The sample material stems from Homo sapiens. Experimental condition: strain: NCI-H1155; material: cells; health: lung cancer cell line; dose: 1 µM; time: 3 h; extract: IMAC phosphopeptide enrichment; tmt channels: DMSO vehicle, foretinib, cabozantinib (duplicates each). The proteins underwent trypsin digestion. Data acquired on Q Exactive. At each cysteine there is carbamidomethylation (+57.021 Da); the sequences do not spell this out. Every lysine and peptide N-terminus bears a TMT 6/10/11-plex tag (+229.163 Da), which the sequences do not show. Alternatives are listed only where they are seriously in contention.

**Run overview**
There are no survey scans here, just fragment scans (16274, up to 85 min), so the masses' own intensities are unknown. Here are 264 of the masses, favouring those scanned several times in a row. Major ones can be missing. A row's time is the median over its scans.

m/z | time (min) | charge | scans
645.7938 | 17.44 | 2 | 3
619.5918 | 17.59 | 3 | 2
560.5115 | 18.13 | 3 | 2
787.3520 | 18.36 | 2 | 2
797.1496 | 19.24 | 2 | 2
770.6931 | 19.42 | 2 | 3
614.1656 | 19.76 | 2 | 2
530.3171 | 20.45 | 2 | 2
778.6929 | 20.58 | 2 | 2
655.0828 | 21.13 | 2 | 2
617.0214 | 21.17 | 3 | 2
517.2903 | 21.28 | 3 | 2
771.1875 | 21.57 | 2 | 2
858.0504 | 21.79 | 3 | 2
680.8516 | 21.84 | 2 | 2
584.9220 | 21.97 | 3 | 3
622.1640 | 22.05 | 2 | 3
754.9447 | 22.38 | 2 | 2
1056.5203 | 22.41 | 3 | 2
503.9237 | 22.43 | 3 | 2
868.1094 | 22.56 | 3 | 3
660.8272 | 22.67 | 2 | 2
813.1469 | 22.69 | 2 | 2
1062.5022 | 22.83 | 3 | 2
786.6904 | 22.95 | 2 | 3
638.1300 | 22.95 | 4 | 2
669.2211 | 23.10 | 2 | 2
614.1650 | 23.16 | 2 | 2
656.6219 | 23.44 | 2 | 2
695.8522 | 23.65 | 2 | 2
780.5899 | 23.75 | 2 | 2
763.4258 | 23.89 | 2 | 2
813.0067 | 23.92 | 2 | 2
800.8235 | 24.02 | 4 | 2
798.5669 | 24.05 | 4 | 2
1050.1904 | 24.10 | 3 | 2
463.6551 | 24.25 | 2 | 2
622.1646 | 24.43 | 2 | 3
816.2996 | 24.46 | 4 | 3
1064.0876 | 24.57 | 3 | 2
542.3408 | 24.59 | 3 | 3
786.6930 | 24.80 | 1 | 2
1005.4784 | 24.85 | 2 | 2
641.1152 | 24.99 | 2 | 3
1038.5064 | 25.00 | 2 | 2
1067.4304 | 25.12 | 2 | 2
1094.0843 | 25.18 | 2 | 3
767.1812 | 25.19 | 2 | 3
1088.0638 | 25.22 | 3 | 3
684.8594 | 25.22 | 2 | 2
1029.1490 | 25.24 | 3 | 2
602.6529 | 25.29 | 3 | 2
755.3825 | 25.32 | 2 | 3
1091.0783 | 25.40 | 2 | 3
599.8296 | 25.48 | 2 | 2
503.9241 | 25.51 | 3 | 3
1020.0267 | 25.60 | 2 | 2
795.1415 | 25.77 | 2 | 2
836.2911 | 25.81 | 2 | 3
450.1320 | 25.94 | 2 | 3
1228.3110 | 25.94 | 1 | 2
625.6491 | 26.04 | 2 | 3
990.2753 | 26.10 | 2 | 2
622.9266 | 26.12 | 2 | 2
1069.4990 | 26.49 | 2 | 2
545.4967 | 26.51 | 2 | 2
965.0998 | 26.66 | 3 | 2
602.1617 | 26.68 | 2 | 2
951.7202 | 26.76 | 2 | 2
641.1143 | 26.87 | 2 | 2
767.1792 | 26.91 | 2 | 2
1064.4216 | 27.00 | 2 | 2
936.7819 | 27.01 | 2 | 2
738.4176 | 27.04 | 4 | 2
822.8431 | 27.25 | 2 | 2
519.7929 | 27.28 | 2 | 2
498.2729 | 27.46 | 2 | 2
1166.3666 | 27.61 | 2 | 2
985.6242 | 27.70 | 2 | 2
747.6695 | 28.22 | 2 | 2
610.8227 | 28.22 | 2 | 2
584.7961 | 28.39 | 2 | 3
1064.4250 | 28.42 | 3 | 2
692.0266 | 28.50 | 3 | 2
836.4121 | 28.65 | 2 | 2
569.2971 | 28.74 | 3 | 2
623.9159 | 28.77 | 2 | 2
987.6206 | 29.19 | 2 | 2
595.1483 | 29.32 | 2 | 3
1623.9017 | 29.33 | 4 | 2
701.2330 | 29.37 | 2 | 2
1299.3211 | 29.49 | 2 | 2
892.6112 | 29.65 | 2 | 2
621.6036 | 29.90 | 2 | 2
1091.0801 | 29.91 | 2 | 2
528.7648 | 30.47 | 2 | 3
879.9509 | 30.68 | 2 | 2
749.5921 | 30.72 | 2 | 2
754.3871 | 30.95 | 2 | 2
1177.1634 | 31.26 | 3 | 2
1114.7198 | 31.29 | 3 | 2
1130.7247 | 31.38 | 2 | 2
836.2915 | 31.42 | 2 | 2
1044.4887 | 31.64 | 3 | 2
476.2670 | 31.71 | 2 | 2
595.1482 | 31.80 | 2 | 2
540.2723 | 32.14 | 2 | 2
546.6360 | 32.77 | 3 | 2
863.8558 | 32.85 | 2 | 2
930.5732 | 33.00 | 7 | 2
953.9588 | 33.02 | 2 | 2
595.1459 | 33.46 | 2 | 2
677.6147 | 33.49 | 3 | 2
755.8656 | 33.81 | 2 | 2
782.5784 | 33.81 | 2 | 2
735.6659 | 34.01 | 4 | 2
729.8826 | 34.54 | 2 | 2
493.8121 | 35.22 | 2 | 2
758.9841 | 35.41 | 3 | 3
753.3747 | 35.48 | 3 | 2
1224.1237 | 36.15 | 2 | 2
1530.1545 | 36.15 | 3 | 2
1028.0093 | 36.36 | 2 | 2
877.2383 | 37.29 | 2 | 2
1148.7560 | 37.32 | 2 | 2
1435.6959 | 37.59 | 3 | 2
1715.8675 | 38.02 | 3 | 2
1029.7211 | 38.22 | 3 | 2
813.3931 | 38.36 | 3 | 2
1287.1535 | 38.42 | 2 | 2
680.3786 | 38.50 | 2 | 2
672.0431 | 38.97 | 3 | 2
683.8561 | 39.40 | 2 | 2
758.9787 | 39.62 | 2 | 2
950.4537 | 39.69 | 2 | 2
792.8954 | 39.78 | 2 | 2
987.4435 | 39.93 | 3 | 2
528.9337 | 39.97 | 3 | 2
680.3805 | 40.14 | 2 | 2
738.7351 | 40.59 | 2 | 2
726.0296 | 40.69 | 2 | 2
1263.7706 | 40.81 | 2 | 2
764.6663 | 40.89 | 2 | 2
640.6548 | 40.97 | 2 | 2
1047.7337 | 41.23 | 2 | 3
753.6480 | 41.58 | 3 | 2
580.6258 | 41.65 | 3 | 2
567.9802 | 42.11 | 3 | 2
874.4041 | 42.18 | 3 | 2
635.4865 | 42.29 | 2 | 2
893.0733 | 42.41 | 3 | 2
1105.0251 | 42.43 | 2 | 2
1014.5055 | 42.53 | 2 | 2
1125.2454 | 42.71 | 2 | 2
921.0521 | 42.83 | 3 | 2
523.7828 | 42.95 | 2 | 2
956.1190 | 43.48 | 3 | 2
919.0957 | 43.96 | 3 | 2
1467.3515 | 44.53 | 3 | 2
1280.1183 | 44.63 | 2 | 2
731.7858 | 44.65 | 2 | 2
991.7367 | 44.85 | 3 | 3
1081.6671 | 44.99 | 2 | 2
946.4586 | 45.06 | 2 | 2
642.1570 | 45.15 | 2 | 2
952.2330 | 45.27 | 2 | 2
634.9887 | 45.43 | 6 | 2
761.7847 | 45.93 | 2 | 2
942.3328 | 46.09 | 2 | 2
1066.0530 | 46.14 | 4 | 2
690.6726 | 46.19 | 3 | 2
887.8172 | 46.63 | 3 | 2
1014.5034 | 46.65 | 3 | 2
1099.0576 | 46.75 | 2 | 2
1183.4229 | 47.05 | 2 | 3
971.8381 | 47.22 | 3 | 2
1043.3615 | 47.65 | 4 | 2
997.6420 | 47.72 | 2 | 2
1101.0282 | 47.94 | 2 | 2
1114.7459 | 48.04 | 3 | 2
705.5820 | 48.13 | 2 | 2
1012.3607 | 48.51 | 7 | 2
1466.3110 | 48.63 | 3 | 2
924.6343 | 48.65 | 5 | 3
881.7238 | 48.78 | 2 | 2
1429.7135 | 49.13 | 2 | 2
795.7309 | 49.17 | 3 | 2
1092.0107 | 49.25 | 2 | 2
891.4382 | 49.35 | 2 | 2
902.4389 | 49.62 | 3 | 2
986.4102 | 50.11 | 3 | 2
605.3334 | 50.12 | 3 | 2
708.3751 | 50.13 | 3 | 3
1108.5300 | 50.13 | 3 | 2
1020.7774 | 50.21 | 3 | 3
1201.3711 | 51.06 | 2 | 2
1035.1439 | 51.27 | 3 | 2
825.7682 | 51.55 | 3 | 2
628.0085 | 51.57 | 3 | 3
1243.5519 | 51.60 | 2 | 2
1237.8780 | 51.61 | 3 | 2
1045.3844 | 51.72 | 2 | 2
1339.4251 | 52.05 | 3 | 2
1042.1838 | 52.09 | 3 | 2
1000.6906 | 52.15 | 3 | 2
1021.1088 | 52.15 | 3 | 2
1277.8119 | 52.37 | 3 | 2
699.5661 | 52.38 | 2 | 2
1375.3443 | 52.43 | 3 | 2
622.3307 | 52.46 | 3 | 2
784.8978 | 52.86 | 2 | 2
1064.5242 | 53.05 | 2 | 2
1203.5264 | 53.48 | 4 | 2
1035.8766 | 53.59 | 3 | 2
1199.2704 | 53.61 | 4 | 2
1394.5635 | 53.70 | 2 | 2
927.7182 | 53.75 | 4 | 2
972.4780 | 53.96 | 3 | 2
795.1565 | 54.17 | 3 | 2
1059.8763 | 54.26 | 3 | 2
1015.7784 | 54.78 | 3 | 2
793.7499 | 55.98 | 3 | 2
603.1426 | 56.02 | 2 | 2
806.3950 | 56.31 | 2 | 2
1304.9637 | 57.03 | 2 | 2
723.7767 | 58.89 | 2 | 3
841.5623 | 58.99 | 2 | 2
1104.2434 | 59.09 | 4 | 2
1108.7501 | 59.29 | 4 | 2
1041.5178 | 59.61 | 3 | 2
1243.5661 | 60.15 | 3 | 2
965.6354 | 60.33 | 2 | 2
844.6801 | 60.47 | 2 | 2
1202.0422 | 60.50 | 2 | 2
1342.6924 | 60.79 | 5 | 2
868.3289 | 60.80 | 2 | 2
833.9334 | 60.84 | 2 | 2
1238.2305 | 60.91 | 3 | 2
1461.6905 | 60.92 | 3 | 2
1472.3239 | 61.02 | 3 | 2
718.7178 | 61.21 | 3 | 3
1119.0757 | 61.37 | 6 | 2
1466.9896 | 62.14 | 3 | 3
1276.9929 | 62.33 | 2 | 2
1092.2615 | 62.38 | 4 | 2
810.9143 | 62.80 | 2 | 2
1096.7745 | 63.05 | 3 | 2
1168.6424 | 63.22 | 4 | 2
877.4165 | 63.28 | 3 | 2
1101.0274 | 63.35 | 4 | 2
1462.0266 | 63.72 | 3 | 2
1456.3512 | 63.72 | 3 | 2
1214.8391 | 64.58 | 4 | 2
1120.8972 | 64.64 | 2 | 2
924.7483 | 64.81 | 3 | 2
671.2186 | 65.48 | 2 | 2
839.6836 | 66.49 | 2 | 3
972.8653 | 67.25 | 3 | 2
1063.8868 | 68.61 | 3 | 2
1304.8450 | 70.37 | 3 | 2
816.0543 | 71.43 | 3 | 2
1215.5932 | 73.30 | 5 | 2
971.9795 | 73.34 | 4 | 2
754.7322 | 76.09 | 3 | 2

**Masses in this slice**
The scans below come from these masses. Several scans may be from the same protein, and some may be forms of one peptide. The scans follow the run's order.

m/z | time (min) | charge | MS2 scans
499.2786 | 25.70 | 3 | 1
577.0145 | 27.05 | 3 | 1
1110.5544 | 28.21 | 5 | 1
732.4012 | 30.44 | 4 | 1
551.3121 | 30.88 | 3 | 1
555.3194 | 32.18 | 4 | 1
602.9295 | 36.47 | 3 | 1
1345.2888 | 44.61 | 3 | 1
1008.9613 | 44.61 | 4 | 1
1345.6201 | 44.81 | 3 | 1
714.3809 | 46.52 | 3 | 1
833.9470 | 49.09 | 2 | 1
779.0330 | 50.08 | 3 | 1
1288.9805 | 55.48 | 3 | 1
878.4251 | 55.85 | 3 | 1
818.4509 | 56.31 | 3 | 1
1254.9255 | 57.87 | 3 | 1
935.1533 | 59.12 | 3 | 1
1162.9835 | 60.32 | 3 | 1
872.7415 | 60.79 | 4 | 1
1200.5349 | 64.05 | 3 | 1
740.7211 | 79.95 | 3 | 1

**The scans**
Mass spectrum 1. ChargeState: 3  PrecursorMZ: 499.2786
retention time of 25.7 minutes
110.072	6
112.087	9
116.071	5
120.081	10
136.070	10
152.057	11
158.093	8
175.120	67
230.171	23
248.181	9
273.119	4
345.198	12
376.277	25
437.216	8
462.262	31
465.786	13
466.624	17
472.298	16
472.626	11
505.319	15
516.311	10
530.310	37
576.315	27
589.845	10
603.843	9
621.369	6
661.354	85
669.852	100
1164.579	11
Best candidate: DLDKEFDR 99%
From: Probable helicase senataxin (SETX, Q7Z333)
Fragment matches:
* 112.087 = Imm-R-NH3
* 120.081 = Imm-F
* 158.093 = y1-NH3
* 175.120 = y1
* 230.171 = intact tag
* 273.119 = y2-NH3
* 345.198 = b1
* 437.216 = y3
* 462.262 = y5++
* 465.786 = b4++
* 530.310 = b5++
* 576.315 = y7++
* 603.843 = b6++
* 661.354 = b7++

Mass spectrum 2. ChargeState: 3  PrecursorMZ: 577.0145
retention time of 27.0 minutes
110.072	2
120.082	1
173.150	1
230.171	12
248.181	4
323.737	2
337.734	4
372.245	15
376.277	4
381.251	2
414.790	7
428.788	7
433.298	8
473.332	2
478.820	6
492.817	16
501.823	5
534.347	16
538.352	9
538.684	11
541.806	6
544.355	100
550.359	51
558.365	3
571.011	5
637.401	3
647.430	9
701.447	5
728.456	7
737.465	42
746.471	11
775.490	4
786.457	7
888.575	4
Best candidate: SKS(ph)LQLTGK 85%; or S(ph)KSLQLTGK 15%
The peaks do not settle the modification site.
From: SUN domain-containing ossification factor (SUCO, Q9UBS9)
Fragment matches for the leading candidate:
* 230.171 = intact tag
* 337.734 = b2++
* 372.245 = b3-H3PO4++
* 376.277 = y1
* 428.788 = b4-H3PO4++
* 433.298 = y2
* 492.817 = b5-H3PO4++
* 534.347 = y3
* 541.806 = b5++
* 544.355 = parent-H3PO4+++
* 571.011 = parent-H2O+++
* 647.430 = y4
* 775.490 = y5
* 888.575 = y6

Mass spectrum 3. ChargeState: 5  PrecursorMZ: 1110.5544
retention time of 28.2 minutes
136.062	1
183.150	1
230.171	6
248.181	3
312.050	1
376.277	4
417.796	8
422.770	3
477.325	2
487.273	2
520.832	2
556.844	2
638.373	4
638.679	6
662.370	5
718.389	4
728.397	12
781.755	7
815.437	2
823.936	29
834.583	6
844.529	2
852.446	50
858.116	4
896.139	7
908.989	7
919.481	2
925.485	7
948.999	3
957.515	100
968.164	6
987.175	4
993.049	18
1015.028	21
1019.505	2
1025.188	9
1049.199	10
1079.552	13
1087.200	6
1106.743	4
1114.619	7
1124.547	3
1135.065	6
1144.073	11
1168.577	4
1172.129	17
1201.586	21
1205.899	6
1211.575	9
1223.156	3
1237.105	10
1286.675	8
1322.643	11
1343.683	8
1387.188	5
Best candidate: QEKPVNGEDKGDSGVDTQNSEGNADEEDPLGPNCYYDKTK as its M+3 isotope 80%; or QEKPVNGEDKGDSGVDTQNSEGN(deam)ADEEDPLGPNCYYDKTK as its M+2 isotope 10%; or QEKPVNGEDKGDSGVDTQN(deam)SEGNADEEDPLGPNCYYDKTK as its M+2 isotope 10%
Either deamidation, or the instrument picked a heavier isotope.
From: Protein LSM14 homolog A (LSM14A, Q8ND56)
Fragment matches for the leading candidate:
* 230.171 = intact tag
* 376.277 = y1
* 417.796 = y3++
* 422.770 = b3++
* 477.325 = y2
* 487.273 = b2
* 520.832 = b5++
* 556.844 = y5++
* 638.373 = y6++
* 638.679 = y12+++
* 662.370 = b12+++
* 718.389 = y7++
* 728.397 = b9++
* 781.755 = b16+++
* 815.437 = b17+++
* 823.936 = y9++
* 834.583 = y3
* 844.529 = b3
* 852.446 = y10++
* 858.116 = b18+++
* 896.139 = b19+++
* 908.989 = y11++
* 948.999 = y12-NH3++
* 957.515 = y12++
* 968.164 = b21+++
* 987.175 = b22+++
* 993.049 = b12++
* 1015.028 = y13++
* 1025.188 = b23+++
* 1079.552 = y14++
* 1087.200 = b25+++
* 1114.619 = b15++
* 1135.065 = y15-H2O++
* 1144.073 = y15++
* 1172.129 = b16++
* 1201.586 = y16++
* 1211.575 = b28+++
* 1237.105 = y17++
* 1286.675 = b18++
* 1322.643 = y19++
* 1387.188 = parent++++

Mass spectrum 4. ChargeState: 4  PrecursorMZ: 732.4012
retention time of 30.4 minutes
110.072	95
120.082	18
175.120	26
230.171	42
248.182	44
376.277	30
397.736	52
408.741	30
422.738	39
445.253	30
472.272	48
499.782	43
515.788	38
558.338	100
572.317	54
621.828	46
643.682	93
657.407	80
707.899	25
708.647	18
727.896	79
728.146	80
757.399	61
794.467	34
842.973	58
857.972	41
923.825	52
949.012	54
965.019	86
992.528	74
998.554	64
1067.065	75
Best candidate: RICNAVSPDKDVDGFHVINVGR 99%
From: Bifunctional methylenetetrahydrofolate dehydrogenase/cyclohydrolase, mitochondrial (MTHFD2, P13995)
Fragment matches:
* 110.072 = Imm-H
* 120.082 = Imm-F
* 175.120 = y1
* 230.171 = intact tag
* 397.736 = y7++
* 422.738 = b5++
* 445.253 = y4
* 472.272 = b6++
* 499.782 = y9++
* 515.788 = b7++
* 558.338 = y5
* 572.317 = b11+++
* 621.828 = b9++
* 643.682 = b13+++
* 657.407 = y6
* 727.896 = parent-H2O++++
* 728.146 = parent-NH3++++
* 757.399 = b16+++
* 794.467 = y7
* 842.973 = y13++
* 857.972 = b11++
* 949.012 = y15++
* 965.019 = b13++
* 992.528 = y16++
* 998.554 = y9
* 1067.065 = b15++

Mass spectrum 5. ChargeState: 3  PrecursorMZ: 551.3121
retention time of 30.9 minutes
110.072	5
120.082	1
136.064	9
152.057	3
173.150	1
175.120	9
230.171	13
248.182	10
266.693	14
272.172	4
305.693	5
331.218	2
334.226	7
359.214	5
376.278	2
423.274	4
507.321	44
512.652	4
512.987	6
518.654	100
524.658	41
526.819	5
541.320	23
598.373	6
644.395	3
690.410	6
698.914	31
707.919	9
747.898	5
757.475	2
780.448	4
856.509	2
Best candidate: ELS(ph)PAALEKR 99%
From: Surfeit locus protein 6 (SURF6, O75683)
Fragment matches:
* 175.120 = y1
* 230.171 = intact tag
* 266.693 = y2++
* 331.218 = y3++
* 359.214 = b1
* 423.274 = y5++
* 507.321 = y7++
* 518.654 = parent-H3PO4+++
* 541.320 = b3-H3PO4
* 598.373 = y9-H3PO4++
* 644.395 = y3-NH3
* 757.475 = y4-NH3
* 780.448 = b6-H3PO4

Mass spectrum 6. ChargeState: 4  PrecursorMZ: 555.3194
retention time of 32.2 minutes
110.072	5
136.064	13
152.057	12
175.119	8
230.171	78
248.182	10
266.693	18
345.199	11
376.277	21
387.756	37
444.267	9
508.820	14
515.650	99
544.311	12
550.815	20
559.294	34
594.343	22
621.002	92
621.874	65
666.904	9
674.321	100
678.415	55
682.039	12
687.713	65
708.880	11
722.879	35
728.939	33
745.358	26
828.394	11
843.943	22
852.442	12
Best candidate: DVDDATLSRLELERK 99%
From: Peripherin (PRPH, P41219)
Fragment matches:
* 230.171 = intact tag
* 266.693 = y2++
* 345.199 = b1
* 376.277 = y1
* 387.756 = y4++
* 444.267 = b2
* 508.820 = y6++
* 515.650 = y11+++
* 550.815 = parent-H2O++++
* 559.294 = b3
* 621.874 = y8-NH3++
* 674.321 = b4
* 678.415 = y9-NH3++
* 722.879 = b11++
* 728.939 = y10-NH3++
* 745.358 = b5
* 828.394 = b6-H2O
* 843.943 = b13++

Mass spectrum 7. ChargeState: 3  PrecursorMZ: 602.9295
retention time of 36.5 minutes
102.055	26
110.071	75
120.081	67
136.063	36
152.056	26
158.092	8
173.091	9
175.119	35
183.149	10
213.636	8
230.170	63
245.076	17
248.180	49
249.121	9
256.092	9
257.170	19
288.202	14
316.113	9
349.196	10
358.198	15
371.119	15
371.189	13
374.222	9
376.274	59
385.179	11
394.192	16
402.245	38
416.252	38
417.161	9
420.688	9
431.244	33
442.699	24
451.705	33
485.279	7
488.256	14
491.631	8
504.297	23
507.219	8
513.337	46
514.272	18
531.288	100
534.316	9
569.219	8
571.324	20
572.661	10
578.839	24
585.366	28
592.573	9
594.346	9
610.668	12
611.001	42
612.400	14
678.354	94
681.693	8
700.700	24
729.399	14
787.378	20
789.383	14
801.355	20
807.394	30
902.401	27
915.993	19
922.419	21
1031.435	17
Best candidate: GSGTAS(ph)DDEFENLR 55%; or GSGT(ph)ASDDEFENLR 45%
The peaks do not settle the modification site.
From: E3 ubiquitin-protein ligase HUWE1 (HUWE1, Q7Z6Z7)
Fragment matches for the leading candidate:
* 102.055 = Imm-E
* 120.081 = Imm-F
* 158.092 = y1-NH3
* 175.119 = y1
* 230.170 = intact tag
* 288.202 = y2
* 374.222 = b2
* 402.245 = y3
* 431.244 = b3
* 531.288 = y4
* 678.354 = y5
* 787.378 = b7-H3PO4
* 789.383 = y6-H2O
* 807.394 = y6
* 902.401 = b8-H3PO4
* 922.419 = y7
* 1031.435 = b9-H3PO4

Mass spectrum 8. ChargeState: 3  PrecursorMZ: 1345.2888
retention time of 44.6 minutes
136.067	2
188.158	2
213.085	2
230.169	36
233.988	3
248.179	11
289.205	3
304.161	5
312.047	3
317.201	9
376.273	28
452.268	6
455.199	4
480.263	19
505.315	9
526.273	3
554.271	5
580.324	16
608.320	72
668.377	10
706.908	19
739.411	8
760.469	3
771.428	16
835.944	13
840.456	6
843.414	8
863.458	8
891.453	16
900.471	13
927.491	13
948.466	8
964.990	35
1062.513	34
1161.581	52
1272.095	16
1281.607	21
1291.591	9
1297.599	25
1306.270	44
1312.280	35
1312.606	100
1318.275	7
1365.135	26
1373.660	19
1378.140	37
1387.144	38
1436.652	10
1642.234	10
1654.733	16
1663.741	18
Best candidate: SYQPWGNVPDANYTS(ph)DEEEEKQSTAYEK as its M+1 isotope 60%; or SYQPWGNVPDANYT(ph)SDEEEEKQSTAYEK as its M+1 isotope 30%; or SYQPWGNVPDANY(ph)TSDEEEEKQSTAYEK as its M+1 isotope 10%
The peaks do not settle the modification site.
From: Serine/threonine-protein kinase 33 (STK33, Q9BYT3)
Fragment matches for the leading candidate:
* 213.085 = int PD
* 230.169 = intact tag
* 289.205 = a1
* 317.201 = b1
* 376.273 = y1
* 452.268 = a2
* 455.199 = int PWGN
* 480.263 = b2
* 505.315 = y2
* 554.271 = int PWGNV
* 580.324 = a3
* 608.320 = b3
* 668.377 = y3
* 706.908 = y8++
* 739.411 = y4
* 771.428 = y9++
* 835.944 = y10++
* 840.456 = y5
* 863.458 = a5
* 891.453 = b5
* 900.471 = y11++
* 927.491 = y6
* 948.466 = b6
* 964.990 = y12++
* 1062.513 = b7
* 1161.581 = b8
* 1281.607 = y18-H3PO4++
* 1312.280 = parent-H3PO4+++
* 1312.606 = parent-H3PO4+++ 13C
* 1373.660 = b10

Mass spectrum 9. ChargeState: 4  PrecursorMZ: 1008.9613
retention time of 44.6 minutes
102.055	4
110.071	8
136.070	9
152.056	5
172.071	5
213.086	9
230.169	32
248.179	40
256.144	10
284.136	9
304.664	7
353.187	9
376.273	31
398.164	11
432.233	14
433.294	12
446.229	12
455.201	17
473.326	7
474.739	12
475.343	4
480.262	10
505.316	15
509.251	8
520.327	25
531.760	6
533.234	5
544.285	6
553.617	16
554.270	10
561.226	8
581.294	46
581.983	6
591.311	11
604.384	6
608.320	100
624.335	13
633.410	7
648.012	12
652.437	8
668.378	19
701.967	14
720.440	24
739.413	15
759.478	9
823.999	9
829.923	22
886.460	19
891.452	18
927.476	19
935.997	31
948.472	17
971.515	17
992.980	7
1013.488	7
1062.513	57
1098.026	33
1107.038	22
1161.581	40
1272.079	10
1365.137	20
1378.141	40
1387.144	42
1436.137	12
Best candidate: SYQPWGNVPDANYTSDEEEEKQS(ph)TAYEK 40%; or SYQPWGNVPDANYTSDEEEEKQST(ph)AYEK 20%; or SYQPWGNVPDANYTS(ph)DEEEEKQSTAYEK 15%; or SYQPWGNVPDANYT(ph)SDEEEEKQSTAYEK 5%
The peaks do not settle the modification site.
From: Serine/threonine-protein kinase 33 (STK33, Q9BYT3), if the peptide is right
Fragment matches for the leading candidate:
* 102.055 = Imm-E
* 230.169 = intact tag
* 376.273 = y1
* 398.164 = int PDAN
* 455.201 = int PWGN
* 480.262 = b2
* 505.316 = y2
* 554.270 = int PWGNV
* 561.226 = int PDANY
* 608.320 = b3
* 668.378 = y3
* 739.413 = y4
* 891.452 = b5
* 948.472 = b6
* 1062.513 = b7
* 1161.581 = b8

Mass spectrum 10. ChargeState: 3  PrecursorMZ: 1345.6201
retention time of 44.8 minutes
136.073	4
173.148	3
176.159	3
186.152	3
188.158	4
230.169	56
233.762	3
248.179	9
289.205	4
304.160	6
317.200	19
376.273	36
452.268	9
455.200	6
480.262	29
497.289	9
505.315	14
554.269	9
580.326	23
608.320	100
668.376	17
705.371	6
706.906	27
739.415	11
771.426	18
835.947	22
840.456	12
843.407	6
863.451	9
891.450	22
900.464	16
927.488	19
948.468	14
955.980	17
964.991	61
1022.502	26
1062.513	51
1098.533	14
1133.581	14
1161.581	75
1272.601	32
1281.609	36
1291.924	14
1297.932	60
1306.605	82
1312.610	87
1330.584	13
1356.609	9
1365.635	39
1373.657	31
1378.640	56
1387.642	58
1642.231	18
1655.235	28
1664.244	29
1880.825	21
Best candidate: SYQPWGNVPDANYTS(ph)DEEEEKQSTAYEK as its M+2 isotope 65%; or SYQPWGNVPDANYT(ph)SDEEEEKQSTAYEK as its M+2 isotope 30%
The peaks do not settle the modification site.
From: Serine/threonine-protein kinase 33 (STK33, Q9BYT3)
Fragment matches for the leading candidate:
* 136.073 = Imm-Y
* 230.169 = intact tag
* 289.205 = a1
* 317.200 = b1
* 376.273 = y1
* 452.268 = a2
* 455.200 = int PWGN
* 480.262 = b2
* 505.315 = y2
* 554.269 = int PWGNV
* 580.326 = a3
* 608.320 = b3
* 668.376 = y3
* 705.371 = b4
* 706.906 = y8++
* 739.415 = y4
* 771.426 = y9++
* 835.947 = y10++
* 840.456 = y5
* 863.451 = a5
* 891.450 = b5
* 900.464 = y11++
* 927.488 = y6
* 948.468 = b6
* 955.980 = y12-H2O++
* 964.991 = y12++
* 1022.502 = y13++
* 1062.513 = b7
* 1133.581 = a8
* 1161.581 = b8
* 1281.609 = y18-H3PO4++
* 1330.584 = y18++
* 1373.657 = b10
* 1387.642 = y20-H3PO4++

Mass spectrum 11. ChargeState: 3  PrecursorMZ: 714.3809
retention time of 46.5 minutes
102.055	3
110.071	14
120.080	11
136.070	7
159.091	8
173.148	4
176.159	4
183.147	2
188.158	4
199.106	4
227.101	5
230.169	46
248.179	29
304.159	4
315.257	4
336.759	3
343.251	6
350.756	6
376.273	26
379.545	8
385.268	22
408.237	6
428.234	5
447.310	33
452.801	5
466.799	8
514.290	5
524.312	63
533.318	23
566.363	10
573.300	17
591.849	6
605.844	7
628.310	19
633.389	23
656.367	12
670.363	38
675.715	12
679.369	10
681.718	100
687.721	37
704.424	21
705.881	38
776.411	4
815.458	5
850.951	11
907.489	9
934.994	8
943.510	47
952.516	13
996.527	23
Best candidate: IKS(ph)YDYEAWAK 99%
From: RNA polymerase II-associated protein 3 (RPAP3, Q9H6T3)
Fragment matches:
* 102.055 = Imm-E
* 159.091 = Imm-W
* 230.169 = intact tag
* 315.257 = a1
* 343.251 = b1
* 350.756 = b2++
* 376.273 = y1
* 385.268 = b3-H3PO4++
* 447.310 = y2
* 466.799 = b4-H3PO4++
* 524.312 = b5-H3PO4++
* 573.300 = b5++
* 605.844 = b6-H3PO4++
* 633.389 = y3
* 670.363 = b7-H3PO4++
* 681.718 = parent-H3PO4+++
* 704.424 = y4
* 705.881 = b8-H3PO4++
* 815.458 = y5-H2O
* 850.951 = y10-H3PO4++
* 996.527 = y6

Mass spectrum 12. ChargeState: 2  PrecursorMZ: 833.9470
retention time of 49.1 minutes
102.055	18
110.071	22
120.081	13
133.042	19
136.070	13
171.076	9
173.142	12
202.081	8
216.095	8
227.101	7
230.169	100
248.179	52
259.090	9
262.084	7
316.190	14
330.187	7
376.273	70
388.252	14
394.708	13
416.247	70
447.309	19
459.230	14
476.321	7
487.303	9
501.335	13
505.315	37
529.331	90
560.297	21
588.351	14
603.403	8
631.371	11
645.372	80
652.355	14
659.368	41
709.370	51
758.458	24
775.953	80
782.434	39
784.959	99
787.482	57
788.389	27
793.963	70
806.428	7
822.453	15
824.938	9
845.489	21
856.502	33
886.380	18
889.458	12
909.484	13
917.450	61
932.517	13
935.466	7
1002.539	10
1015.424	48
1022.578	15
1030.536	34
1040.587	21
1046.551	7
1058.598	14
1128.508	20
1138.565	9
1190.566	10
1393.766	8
Best candidate: WLPSS(ph)PSGVAK 90%; or WLPS(ph)SPSGVAK 5%
The peaks do not settle the modification site.
From: MAX gene-associated protein (MGA, Q8IWI9)
Fragment matches for the leading candidate:
* 230.169 = intact tag
* 376.273 = y1
* 388.252 = a1
* 416.247 = b1
* 447.309 = y2
* 501.335 = a2
* 529.331 = b2
* 603.403 = y4
* 782.434 = b5-H3PO4
* 784.959 = parent-H3PO4++
* 787.482 = y6
* 824.938 = parent-H2O++
* 856.502 = y7-H3PO4
* 1040.587 = y9-H3PO4
* 1138.565 = y9

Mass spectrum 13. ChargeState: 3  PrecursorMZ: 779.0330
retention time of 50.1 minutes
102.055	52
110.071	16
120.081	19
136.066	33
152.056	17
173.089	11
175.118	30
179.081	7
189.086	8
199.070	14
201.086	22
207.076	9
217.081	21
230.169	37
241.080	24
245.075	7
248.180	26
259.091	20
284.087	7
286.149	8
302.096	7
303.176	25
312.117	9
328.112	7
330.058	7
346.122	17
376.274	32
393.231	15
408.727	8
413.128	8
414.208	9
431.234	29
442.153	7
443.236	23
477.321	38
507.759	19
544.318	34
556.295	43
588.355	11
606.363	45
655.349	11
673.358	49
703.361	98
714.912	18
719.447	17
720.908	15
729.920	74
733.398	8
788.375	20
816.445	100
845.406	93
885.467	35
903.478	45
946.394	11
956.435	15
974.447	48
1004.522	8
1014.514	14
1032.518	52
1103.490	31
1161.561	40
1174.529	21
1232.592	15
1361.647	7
Best candidate: YYFLSEEAEEGDELQQR 99%
From: Protein Hook homolog 2 (HOOK2, Q96ED9)
Fragment matches:
* 102.055 = Imm-E
* 120.081 = Imm-F
* 173.089 = int EA-CO
* 175.118 = y1
* 189.086 = int SE-CO
* 199.070 = int SE-H2O
* 201.086 = int EA
* 217.081 = int SE
* 230.169 = intact tag
* 241.080 = int EE-H2O
* 245.075 = int DE
* 259.091 = int EE
* 284.087 = int EGD-H2O
* 286.149 = y2-NH3
* 302.096 = int EGD
* 303.176 = y2
* 328.112 = int SEE-H2O
* 346.122 = int SEE
* 393.231 = b1
* 414.208 = y3-NH3
* 431.234 = y3
* 544.318 = y4
* 556.295 = b2
* 655.349 = y5-H2O
* 673.358 = y5
* 703.361 = b3
* 816.445 = b4
* 845.406 = y7
* 885.467 = b5-H2O
* 903.478 = b5
* 956.435 = y8-H2O
* 974.447 = y8
* 1004.522 = a6
* 1014.514 = b6-H2O
* 1032.518 = b6
* 1103.490 = y9
* 1161.561 = b7
* 1174.529 = y10
* 1232.592 = b8
* 1361.647 = b9

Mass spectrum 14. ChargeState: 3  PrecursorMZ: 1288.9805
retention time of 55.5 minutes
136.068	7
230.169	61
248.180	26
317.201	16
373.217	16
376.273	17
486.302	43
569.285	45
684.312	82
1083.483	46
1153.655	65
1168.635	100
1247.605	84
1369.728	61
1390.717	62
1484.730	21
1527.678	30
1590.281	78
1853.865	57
Best candidate: SHDDGNIDLESDSFLKFDSEPSAVALELPTR as its M+2 isotope 90%
From: Protein SON (SON, P18583)
Fragment matches:
* 230.169 = intact tag
* 317.201 = b1
* 373.217 = y3
* 486.302 = y4
* 569.285 = b3
* 684.312 = b4
* 1083.483 = b8
* 1153.655 = y11
* 1168.635 = y19++
* 1247.605 = b18++
* 1369.728 = y13
* 1390.717 = y23++
* 1527.678 = b12

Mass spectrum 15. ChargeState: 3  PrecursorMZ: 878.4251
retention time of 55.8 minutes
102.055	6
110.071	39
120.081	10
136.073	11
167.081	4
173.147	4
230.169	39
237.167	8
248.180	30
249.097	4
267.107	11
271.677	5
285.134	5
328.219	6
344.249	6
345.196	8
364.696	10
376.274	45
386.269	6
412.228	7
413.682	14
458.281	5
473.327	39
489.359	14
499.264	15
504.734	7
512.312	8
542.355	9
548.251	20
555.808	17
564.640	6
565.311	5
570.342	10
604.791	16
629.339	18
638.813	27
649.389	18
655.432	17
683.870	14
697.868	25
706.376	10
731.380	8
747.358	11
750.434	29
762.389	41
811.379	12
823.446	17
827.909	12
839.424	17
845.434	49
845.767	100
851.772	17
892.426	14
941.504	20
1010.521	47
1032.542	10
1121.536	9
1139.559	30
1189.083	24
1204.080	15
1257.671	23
Best candidate: RGS(ph)LEENLFHEMETCLK as its M+2 isotope 99%
From: Scavenger receptor cysteine-rich type 1 protein M160 (CD163L1, Q9NR16)
Fragment matches:
* 102.055 = Imm-E
* 110.071 = Imm-H
* 120.081 = Imm-F
* 230.169 = intact tag
* 249.097 = int HE-H2O
* 267.107 = int HE
* 285.134 = int FH
* 376.274 = y1
* 386.269 = b1
* 489.359 = y2
* 499.264 = b7-H3PO4++
* 512.312 = b3-H3PO4
* 548.251 = b7++
* 555.808 = b8-H3PO4++
* 604.791 = b8++
* 629.339 = b9-H3PO4++
* 638.813 = y8++
* 649.389 = y3
* 697.868 = b10-H3PO4++
* 750.434 = y4
* 762.389 = b11-H3PO4++
* 811.379 = b11++
* 827.909 = b12-H3PO4++
* 892.426 = b13-H3PO4++
* 1010.521 = y6
* 1121.536 = y7-H2O
* 1139.559 = y7
* 1257.671 = b9-H3PO4

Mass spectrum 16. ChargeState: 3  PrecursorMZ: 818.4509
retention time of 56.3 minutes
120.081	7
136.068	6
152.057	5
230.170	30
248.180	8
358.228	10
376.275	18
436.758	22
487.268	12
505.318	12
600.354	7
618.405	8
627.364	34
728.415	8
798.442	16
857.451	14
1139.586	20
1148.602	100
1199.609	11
Best candidate: QELQELNDRFANFIEK as its M+1 isotope 98%
From: Peripherin (PRPH, P41219)
Fragment matches:
* 120.081 = Imm-F
* 230.170 = intact tag
* 358.228 = b1
* 376.275 = y1
* 487.268 = b2
* 505.318 = y2
* 600.354 = b3
* 618.405 = y3
* 627.364 = y8++
* 728.415 = b4
* 798.442 = y11++
* 857.451 = b5
* 1199.609 = b8

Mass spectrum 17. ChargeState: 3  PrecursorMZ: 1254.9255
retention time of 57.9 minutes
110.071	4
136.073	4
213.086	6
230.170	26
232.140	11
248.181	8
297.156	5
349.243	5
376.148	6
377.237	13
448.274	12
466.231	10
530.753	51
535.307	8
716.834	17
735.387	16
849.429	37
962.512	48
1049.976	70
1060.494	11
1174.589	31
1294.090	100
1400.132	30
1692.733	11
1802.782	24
Best candidate: FASAENIPDLPYDYSSSLESVADETSPEREGR as its M+2 isotope 90%
From: Biotin--protein ligase (HLCS, P50747)
Fragment matches:
* 136.073 = Imm-Y
* 213.086 = int PD
* 230.170 = intact tag
* 232.140 = y2
* 349.243 = a1
* 376.148 = int PYD
* 377.237 = b1
* 448.274 = b2
* 466.231 = y8++
* 530.753 = y9++
* 535.307 = b3
* 716.834 = y13++
* 735.387 = b5
* 849.429 = b6
* 962.512 = b7
* 1049.976 = y19++
* 1060.494 = y9
* 1174.589 = b9
* 1294.090 = y23++
* 1400.132 = y25++

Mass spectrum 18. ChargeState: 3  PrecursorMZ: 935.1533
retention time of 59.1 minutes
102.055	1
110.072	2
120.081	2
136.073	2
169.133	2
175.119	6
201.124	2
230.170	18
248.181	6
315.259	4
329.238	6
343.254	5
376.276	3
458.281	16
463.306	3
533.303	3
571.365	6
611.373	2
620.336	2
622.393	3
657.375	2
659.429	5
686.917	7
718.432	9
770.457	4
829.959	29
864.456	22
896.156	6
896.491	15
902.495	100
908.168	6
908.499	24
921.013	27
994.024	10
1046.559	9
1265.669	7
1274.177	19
Best candidate: IDIFPAKENGDLS(ph)PFSGTSLR as its M+1 isotope 99%
From: 1-phosphatidylinositol 4,5-bisphosphate phosphodiesterase gamma-1 (PLCG1, P19174)
Fragment matches:
* 102.055 = Imm-E
* 120.081 = Imm-F
* 175.119 = y1
* 201.124 = int SL
* 230.170 = intact tag
* 315.259 = a1
* 343.254 = b1
* 458.281 = b2
* 533.303 = y5
* 571.365 = b3
* 620.336 = y6
* 622.393 = b7++
* 686.917 = b8++
* 718.432 = b4
* 829.959 = b11++
* 864.456 = y8
* 921.013 = b13-H3PO4++
* 994.024 = y17-H3PO4++
* 1046.559 = y10-H3PO4

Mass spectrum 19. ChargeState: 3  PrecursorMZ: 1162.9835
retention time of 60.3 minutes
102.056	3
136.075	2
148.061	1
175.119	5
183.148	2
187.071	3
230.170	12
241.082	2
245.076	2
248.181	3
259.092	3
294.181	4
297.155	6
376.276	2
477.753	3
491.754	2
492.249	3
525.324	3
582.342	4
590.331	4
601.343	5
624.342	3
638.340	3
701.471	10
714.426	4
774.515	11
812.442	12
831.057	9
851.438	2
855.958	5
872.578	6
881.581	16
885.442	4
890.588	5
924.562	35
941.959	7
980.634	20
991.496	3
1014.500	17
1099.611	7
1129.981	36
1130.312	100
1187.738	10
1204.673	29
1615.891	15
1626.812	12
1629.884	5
Best candidate: NKPLS(ph)PIKLTPTSVLDYFGTGSVQR as its M+1 isotope 90%
From: Replication factor C subunit 1 (RFC1, P35251)
Fragment matches:
* 136.075 = Imm-Y
* 175.119 = y1
* 230.170 = intact tag
* 701.471 = b2
* 774.515 = b8-H3PO4++
* 831.057 = b9-H3PO4++
* 851.438 = y8
* 881.581 = b10-H3PO4++
* 980.634 = b5-H3PO4
* 1014.500 = y9
* 1099.611 = y18++
* 1187.738 = b16-H3PO4++
* 1204.673 = y20++
* 1626.812 = y15

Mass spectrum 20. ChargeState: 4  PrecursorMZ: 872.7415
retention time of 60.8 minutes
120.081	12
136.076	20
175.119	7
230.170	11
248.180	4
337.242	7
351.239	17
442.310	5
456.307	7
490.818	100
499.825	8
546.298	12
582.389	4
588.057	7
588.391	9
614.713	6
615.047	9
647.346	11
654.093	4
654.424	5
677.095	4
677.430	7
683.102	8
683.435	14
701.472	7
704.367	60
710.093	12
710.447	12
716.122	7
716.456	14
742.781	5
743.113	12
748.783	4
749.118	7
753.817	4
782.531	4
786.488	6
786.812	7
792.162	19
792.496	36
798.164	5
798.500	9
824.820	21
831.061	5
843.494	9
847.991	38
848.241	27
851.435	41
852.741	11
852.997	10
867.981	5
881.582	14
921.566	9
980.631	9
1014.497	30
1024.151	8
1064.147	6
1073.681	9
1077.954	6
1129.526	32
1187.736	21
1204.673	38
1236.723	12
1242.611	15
Best candidate: NKPLS(ph)PIKLTPTSVLDYFGTGSVQR as its M+2 isotope 99%
From: Replication factor C subunit 1 (RFC1, P35251)
Fragment matches:
* 120.081 = Imm-F
* 136.076 = Imm-Y
* 175.119 = y1
* 230.170 = intact tag
* 351.239 = b2++
* 456.307 = b4++
* 490.818 = b5-H3PO4++
* 546.298 = y5
* 647.346 = y6
* 701.472 = b2
* 704.367 = y7
* 748.783 = b14+++
* 749.118 = b14+++ 13C
* 782.531 = int PIKLT
* 824.820 = b16+++
* 831.061 = b9-H3PO4++
* 851.435 = y8
* 867.981 = parent-NH3++++
* 881.582 = b10-H3PO4++
* 921.566 = b10-H2O++
* 980.631 = b5-H3PO4
* 1014.497 = y9
* 1024.151 = b13-H3PO4++
* 1073.681 = b14-H3PO4++
* 1129.526 = y10
* 1187.736 = b16-H3PO4++
* 1204.673 = y20++
* 1236.723 = b16++
* 1242.611 = y11

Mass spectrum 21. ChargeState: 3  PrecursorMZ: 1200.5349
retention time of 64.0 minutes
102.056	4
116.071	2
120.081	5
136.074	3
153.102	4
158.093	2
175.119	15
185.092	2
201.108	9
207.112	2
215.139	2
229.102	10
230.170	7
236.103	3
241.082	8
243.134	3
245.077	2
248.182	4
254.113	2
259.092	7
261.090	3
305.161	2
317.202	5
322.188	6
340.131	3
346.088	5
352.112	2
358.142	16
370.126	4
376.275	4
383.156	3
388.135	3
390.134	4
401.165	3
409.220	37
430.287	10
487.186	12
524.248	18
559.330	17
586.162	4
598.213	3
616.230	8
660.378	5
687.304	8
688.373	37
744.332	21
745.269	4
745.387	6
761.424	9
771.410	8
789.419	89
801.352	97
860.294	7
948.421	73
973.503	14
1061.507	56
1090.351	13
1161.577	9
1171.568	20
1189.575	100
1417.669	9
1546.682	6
Best candidate: SIEETPSSEPM(ox)EEEEDDDLELFGGYDSFR as its M+2 isotope 99%
From: Lethal(3)malignant brain tumor-like protein 2 (L3MBTL2, Q969R5)
Fragment matches:
* 102.056 = Imm-E
* 120.081 = Imm-F
* 136.074 = Imm-Y
* 158.093 = y1-NH3
* 175.119 = y1
* 185.092 = int PS
* 215.139 = int IE-CO
* 230.170 = intact tag
* 241.082 = int EE-H2O
* 243.134 = int IE
* 245.077 = int ED
* 254.113 = y4-NH3++
* 259.092 = int EE
* 305.161 = y2-NH3
* 317.202 = b1
* 322.188 = y2
* 346.088 = int DDD
* 370.126 = int EEE-H2O
* 388.135 = int EEE
* 401.165 = int PSSE
* 409.220 = y3
* 430.287 = b2
* 524.248 = y4
* 559.330 = b3
* 660.378 = a4
* 687.304 = y5
* 688.373 = b4
* 744.332 = y6
* 761.424 = a5
* 771.410 = b5-H2O
* 789.419 = b5
* 801.352 = y7
* 948.421 = y8
* 973.503 = b7
* 1061.507 = y9
* 1161.577 = a9
* 1171.568 = b9-H2O
* 1189.575 = b9

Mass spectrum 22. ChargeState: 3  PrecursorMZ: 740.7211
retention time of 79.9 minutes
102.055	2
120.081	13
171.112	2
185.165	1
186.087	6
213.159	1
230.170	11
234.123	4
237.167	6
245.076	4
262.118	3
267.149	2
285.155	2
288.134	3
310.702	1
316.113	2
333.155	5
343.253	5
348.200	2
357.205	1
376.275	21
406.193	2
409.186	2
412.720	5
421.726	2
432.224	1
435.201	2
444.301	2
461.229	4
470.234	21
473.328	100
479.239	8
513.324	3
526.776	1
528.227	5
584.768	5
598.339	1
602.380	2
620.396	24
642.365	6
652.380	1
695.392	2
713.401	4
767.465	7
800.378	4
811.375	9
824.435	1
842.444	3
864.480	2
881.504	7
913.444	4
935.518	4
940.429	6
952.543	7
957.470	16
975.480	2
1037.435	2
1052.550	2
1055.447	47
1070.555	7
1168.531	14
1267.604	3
Best candidate: ITS(ph)EAEDLVANFFPK as its M+1 isotope 98%
From: Proteasome activator complex subunit 3 (PSME3, P61289)
Fragment matches:
* 102.055 = Imm-E
* 120.081 = Imm-F
* 171.112 = int VA
* 185.165 = int LV-CO
* 186.087 = int AN
* 213.159 = int LV
* 230.170 = intact tag
* 234.123 = int NF-CO
* 237.167 = y2++
* 245.076 = int ED
* 262.118 = int NF
* 285.155 = int VAN
* 310.702 = y3++
* 316.113 = int AED
* 333.155 = int ANF
* 343.253 = b1
* 376.275 = y1
* 409.186 = int NFF
* 432.224 = int VANF
* 444.301 = b2
* 473.328 = y2
* 513.324 = b3-H3PO4
* 620.396 = y3
* 642.365 = b4-H3PO4
* 713.401 = b5-H3PO4
* 767.465 = y4
* 811.375 = b5
* 842.444 = b6-H3PO4
* 864.480 = y5-NH3
* 881.504 = y5
* 935.518 = y6-NH3
* 940.429 = b6
* 952.543 = y6
* 957.470 = b7-H3PO4
* 1037.435 = b7-H2O
* 1055.447 = b7
* 1070.555 = b8-H3PO4
* 1168.531 = b8
* 1267.604 = b9

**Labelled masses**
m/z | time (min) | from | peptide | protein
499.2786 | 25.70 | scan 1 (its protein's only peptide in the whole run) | DLDKEFDR | SETX (rests on one peptide)
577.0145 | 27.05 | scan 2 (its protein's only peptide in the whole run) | SKS(ph)LQLTGK (site uncertain) | SUCO (rests on one peptide)
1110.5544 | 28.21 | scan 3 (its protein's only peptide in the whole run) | QEKPVNGEDKGDSGVDTQNSEGNADEEDPLGPNCYYDKTK as its M+3 isotope (uncertain) | LSM14A (rests on one peptide)
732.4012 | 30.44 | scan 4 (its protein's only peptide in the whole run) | RICNAVSPDKDVDGFHVINVGR | MTHFD2 (rests on one peptide)
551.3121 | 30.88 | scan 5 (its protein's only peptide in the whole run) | ELS(ph)PAALEKR | SURF6 (rests on one peptide)
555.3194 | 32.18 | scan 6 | DVDDATLSRLELERK | PRPH
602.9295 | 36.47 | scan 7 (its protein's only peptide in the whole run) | GSGTAS(ph)DDEFENLR (site uncertain) | HUWE1 (rests on one peptide)
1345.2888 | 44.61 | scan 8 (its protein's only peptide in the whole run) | SYQPWGNVPDANYTS(ph)DEEEEKQSTAYEK as its M+1 isotope (site uncertain) | STK33 (rests on one peptide)
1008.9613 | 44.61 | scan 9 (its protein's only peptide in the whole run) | SYQPWGNVPDANYTSDEEEEKQS(ph)TAYEK (only a guess) | STK33, if the peptide is right (rests on one peptide)
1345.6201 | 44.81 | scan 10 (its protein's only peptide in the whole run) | SYQPWGNVPDANYTS(ph)DEEEEKQSTAYEK as its M+2 isotope (site uncertain) | STK33 (rests on one peptide)
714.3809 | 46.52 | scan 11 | IKS(ph)YDYEAWAK | RPAP3
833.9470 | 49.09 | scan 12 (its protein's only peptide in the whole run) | WLPSS(ph)PSGVAK (site uncertain) | MGA (rests on one peptide)
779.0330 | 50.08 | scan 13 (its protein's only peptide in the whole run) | YYFLSEEAEEGDELQQR | HOOK2 (rests on one peptide)
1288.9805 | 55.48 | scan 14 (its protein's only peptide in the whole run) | SHDDGNIDLESDSFLKFDSEPSAVALELPTR as its M+2 isotope | SON (rests on one peptide)
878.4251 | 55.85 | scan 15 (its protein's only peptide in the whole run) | RGS(ph)LEENLFHEMETCLK as its M+2 isotope | CD163L1 (rests on one peptide)
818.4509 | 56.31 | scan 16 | QELQELNDRFANFIEK as its M+1 isotope | PRPH
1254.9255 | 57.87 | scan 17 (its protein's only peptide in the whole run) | FASAENIPDLPYDYSSSLESVADETSPEREGR as its M+2 isotope | HLCS (rests on one peptide)
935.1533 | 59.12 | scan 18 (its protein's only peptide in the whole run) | IDIFPAKENGDLS(ph)PFSGTSLR as its M+1 isotope | PLCG1 (rests on one peptide)
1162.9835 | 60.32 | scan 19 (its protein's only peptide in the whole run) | NKPLS(ph)PIKLTPTSVLDYFGTGSVQR as its M+1 isotope | RFC1 (rests on one peptide)
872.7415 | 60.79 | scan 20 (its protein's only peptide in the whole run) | NKPLS(ph)PIKLTPTSVLDYFGTGSVQR as its M+2 isotope | RFC1 (rests on one peptide)
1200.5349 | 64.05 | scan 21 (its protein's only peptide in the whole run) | SIEETPSSEPM(ox)EEEEDDDLELFGGYDSFR as its M+2 isotope | L3MBTL2 (rests on one peptide)
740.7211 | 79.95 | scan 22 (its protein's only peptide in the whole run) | ITS(ph)EAEDLVANFFPK as its M+1 isotope | PSME3 (rests on one peptide)

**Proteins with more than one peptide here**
- Scans 6 and 16: 2 peptides of Peripherin (PRPH, P41219). These scans cover residues 99-114 and 203-217 of its 470 residues.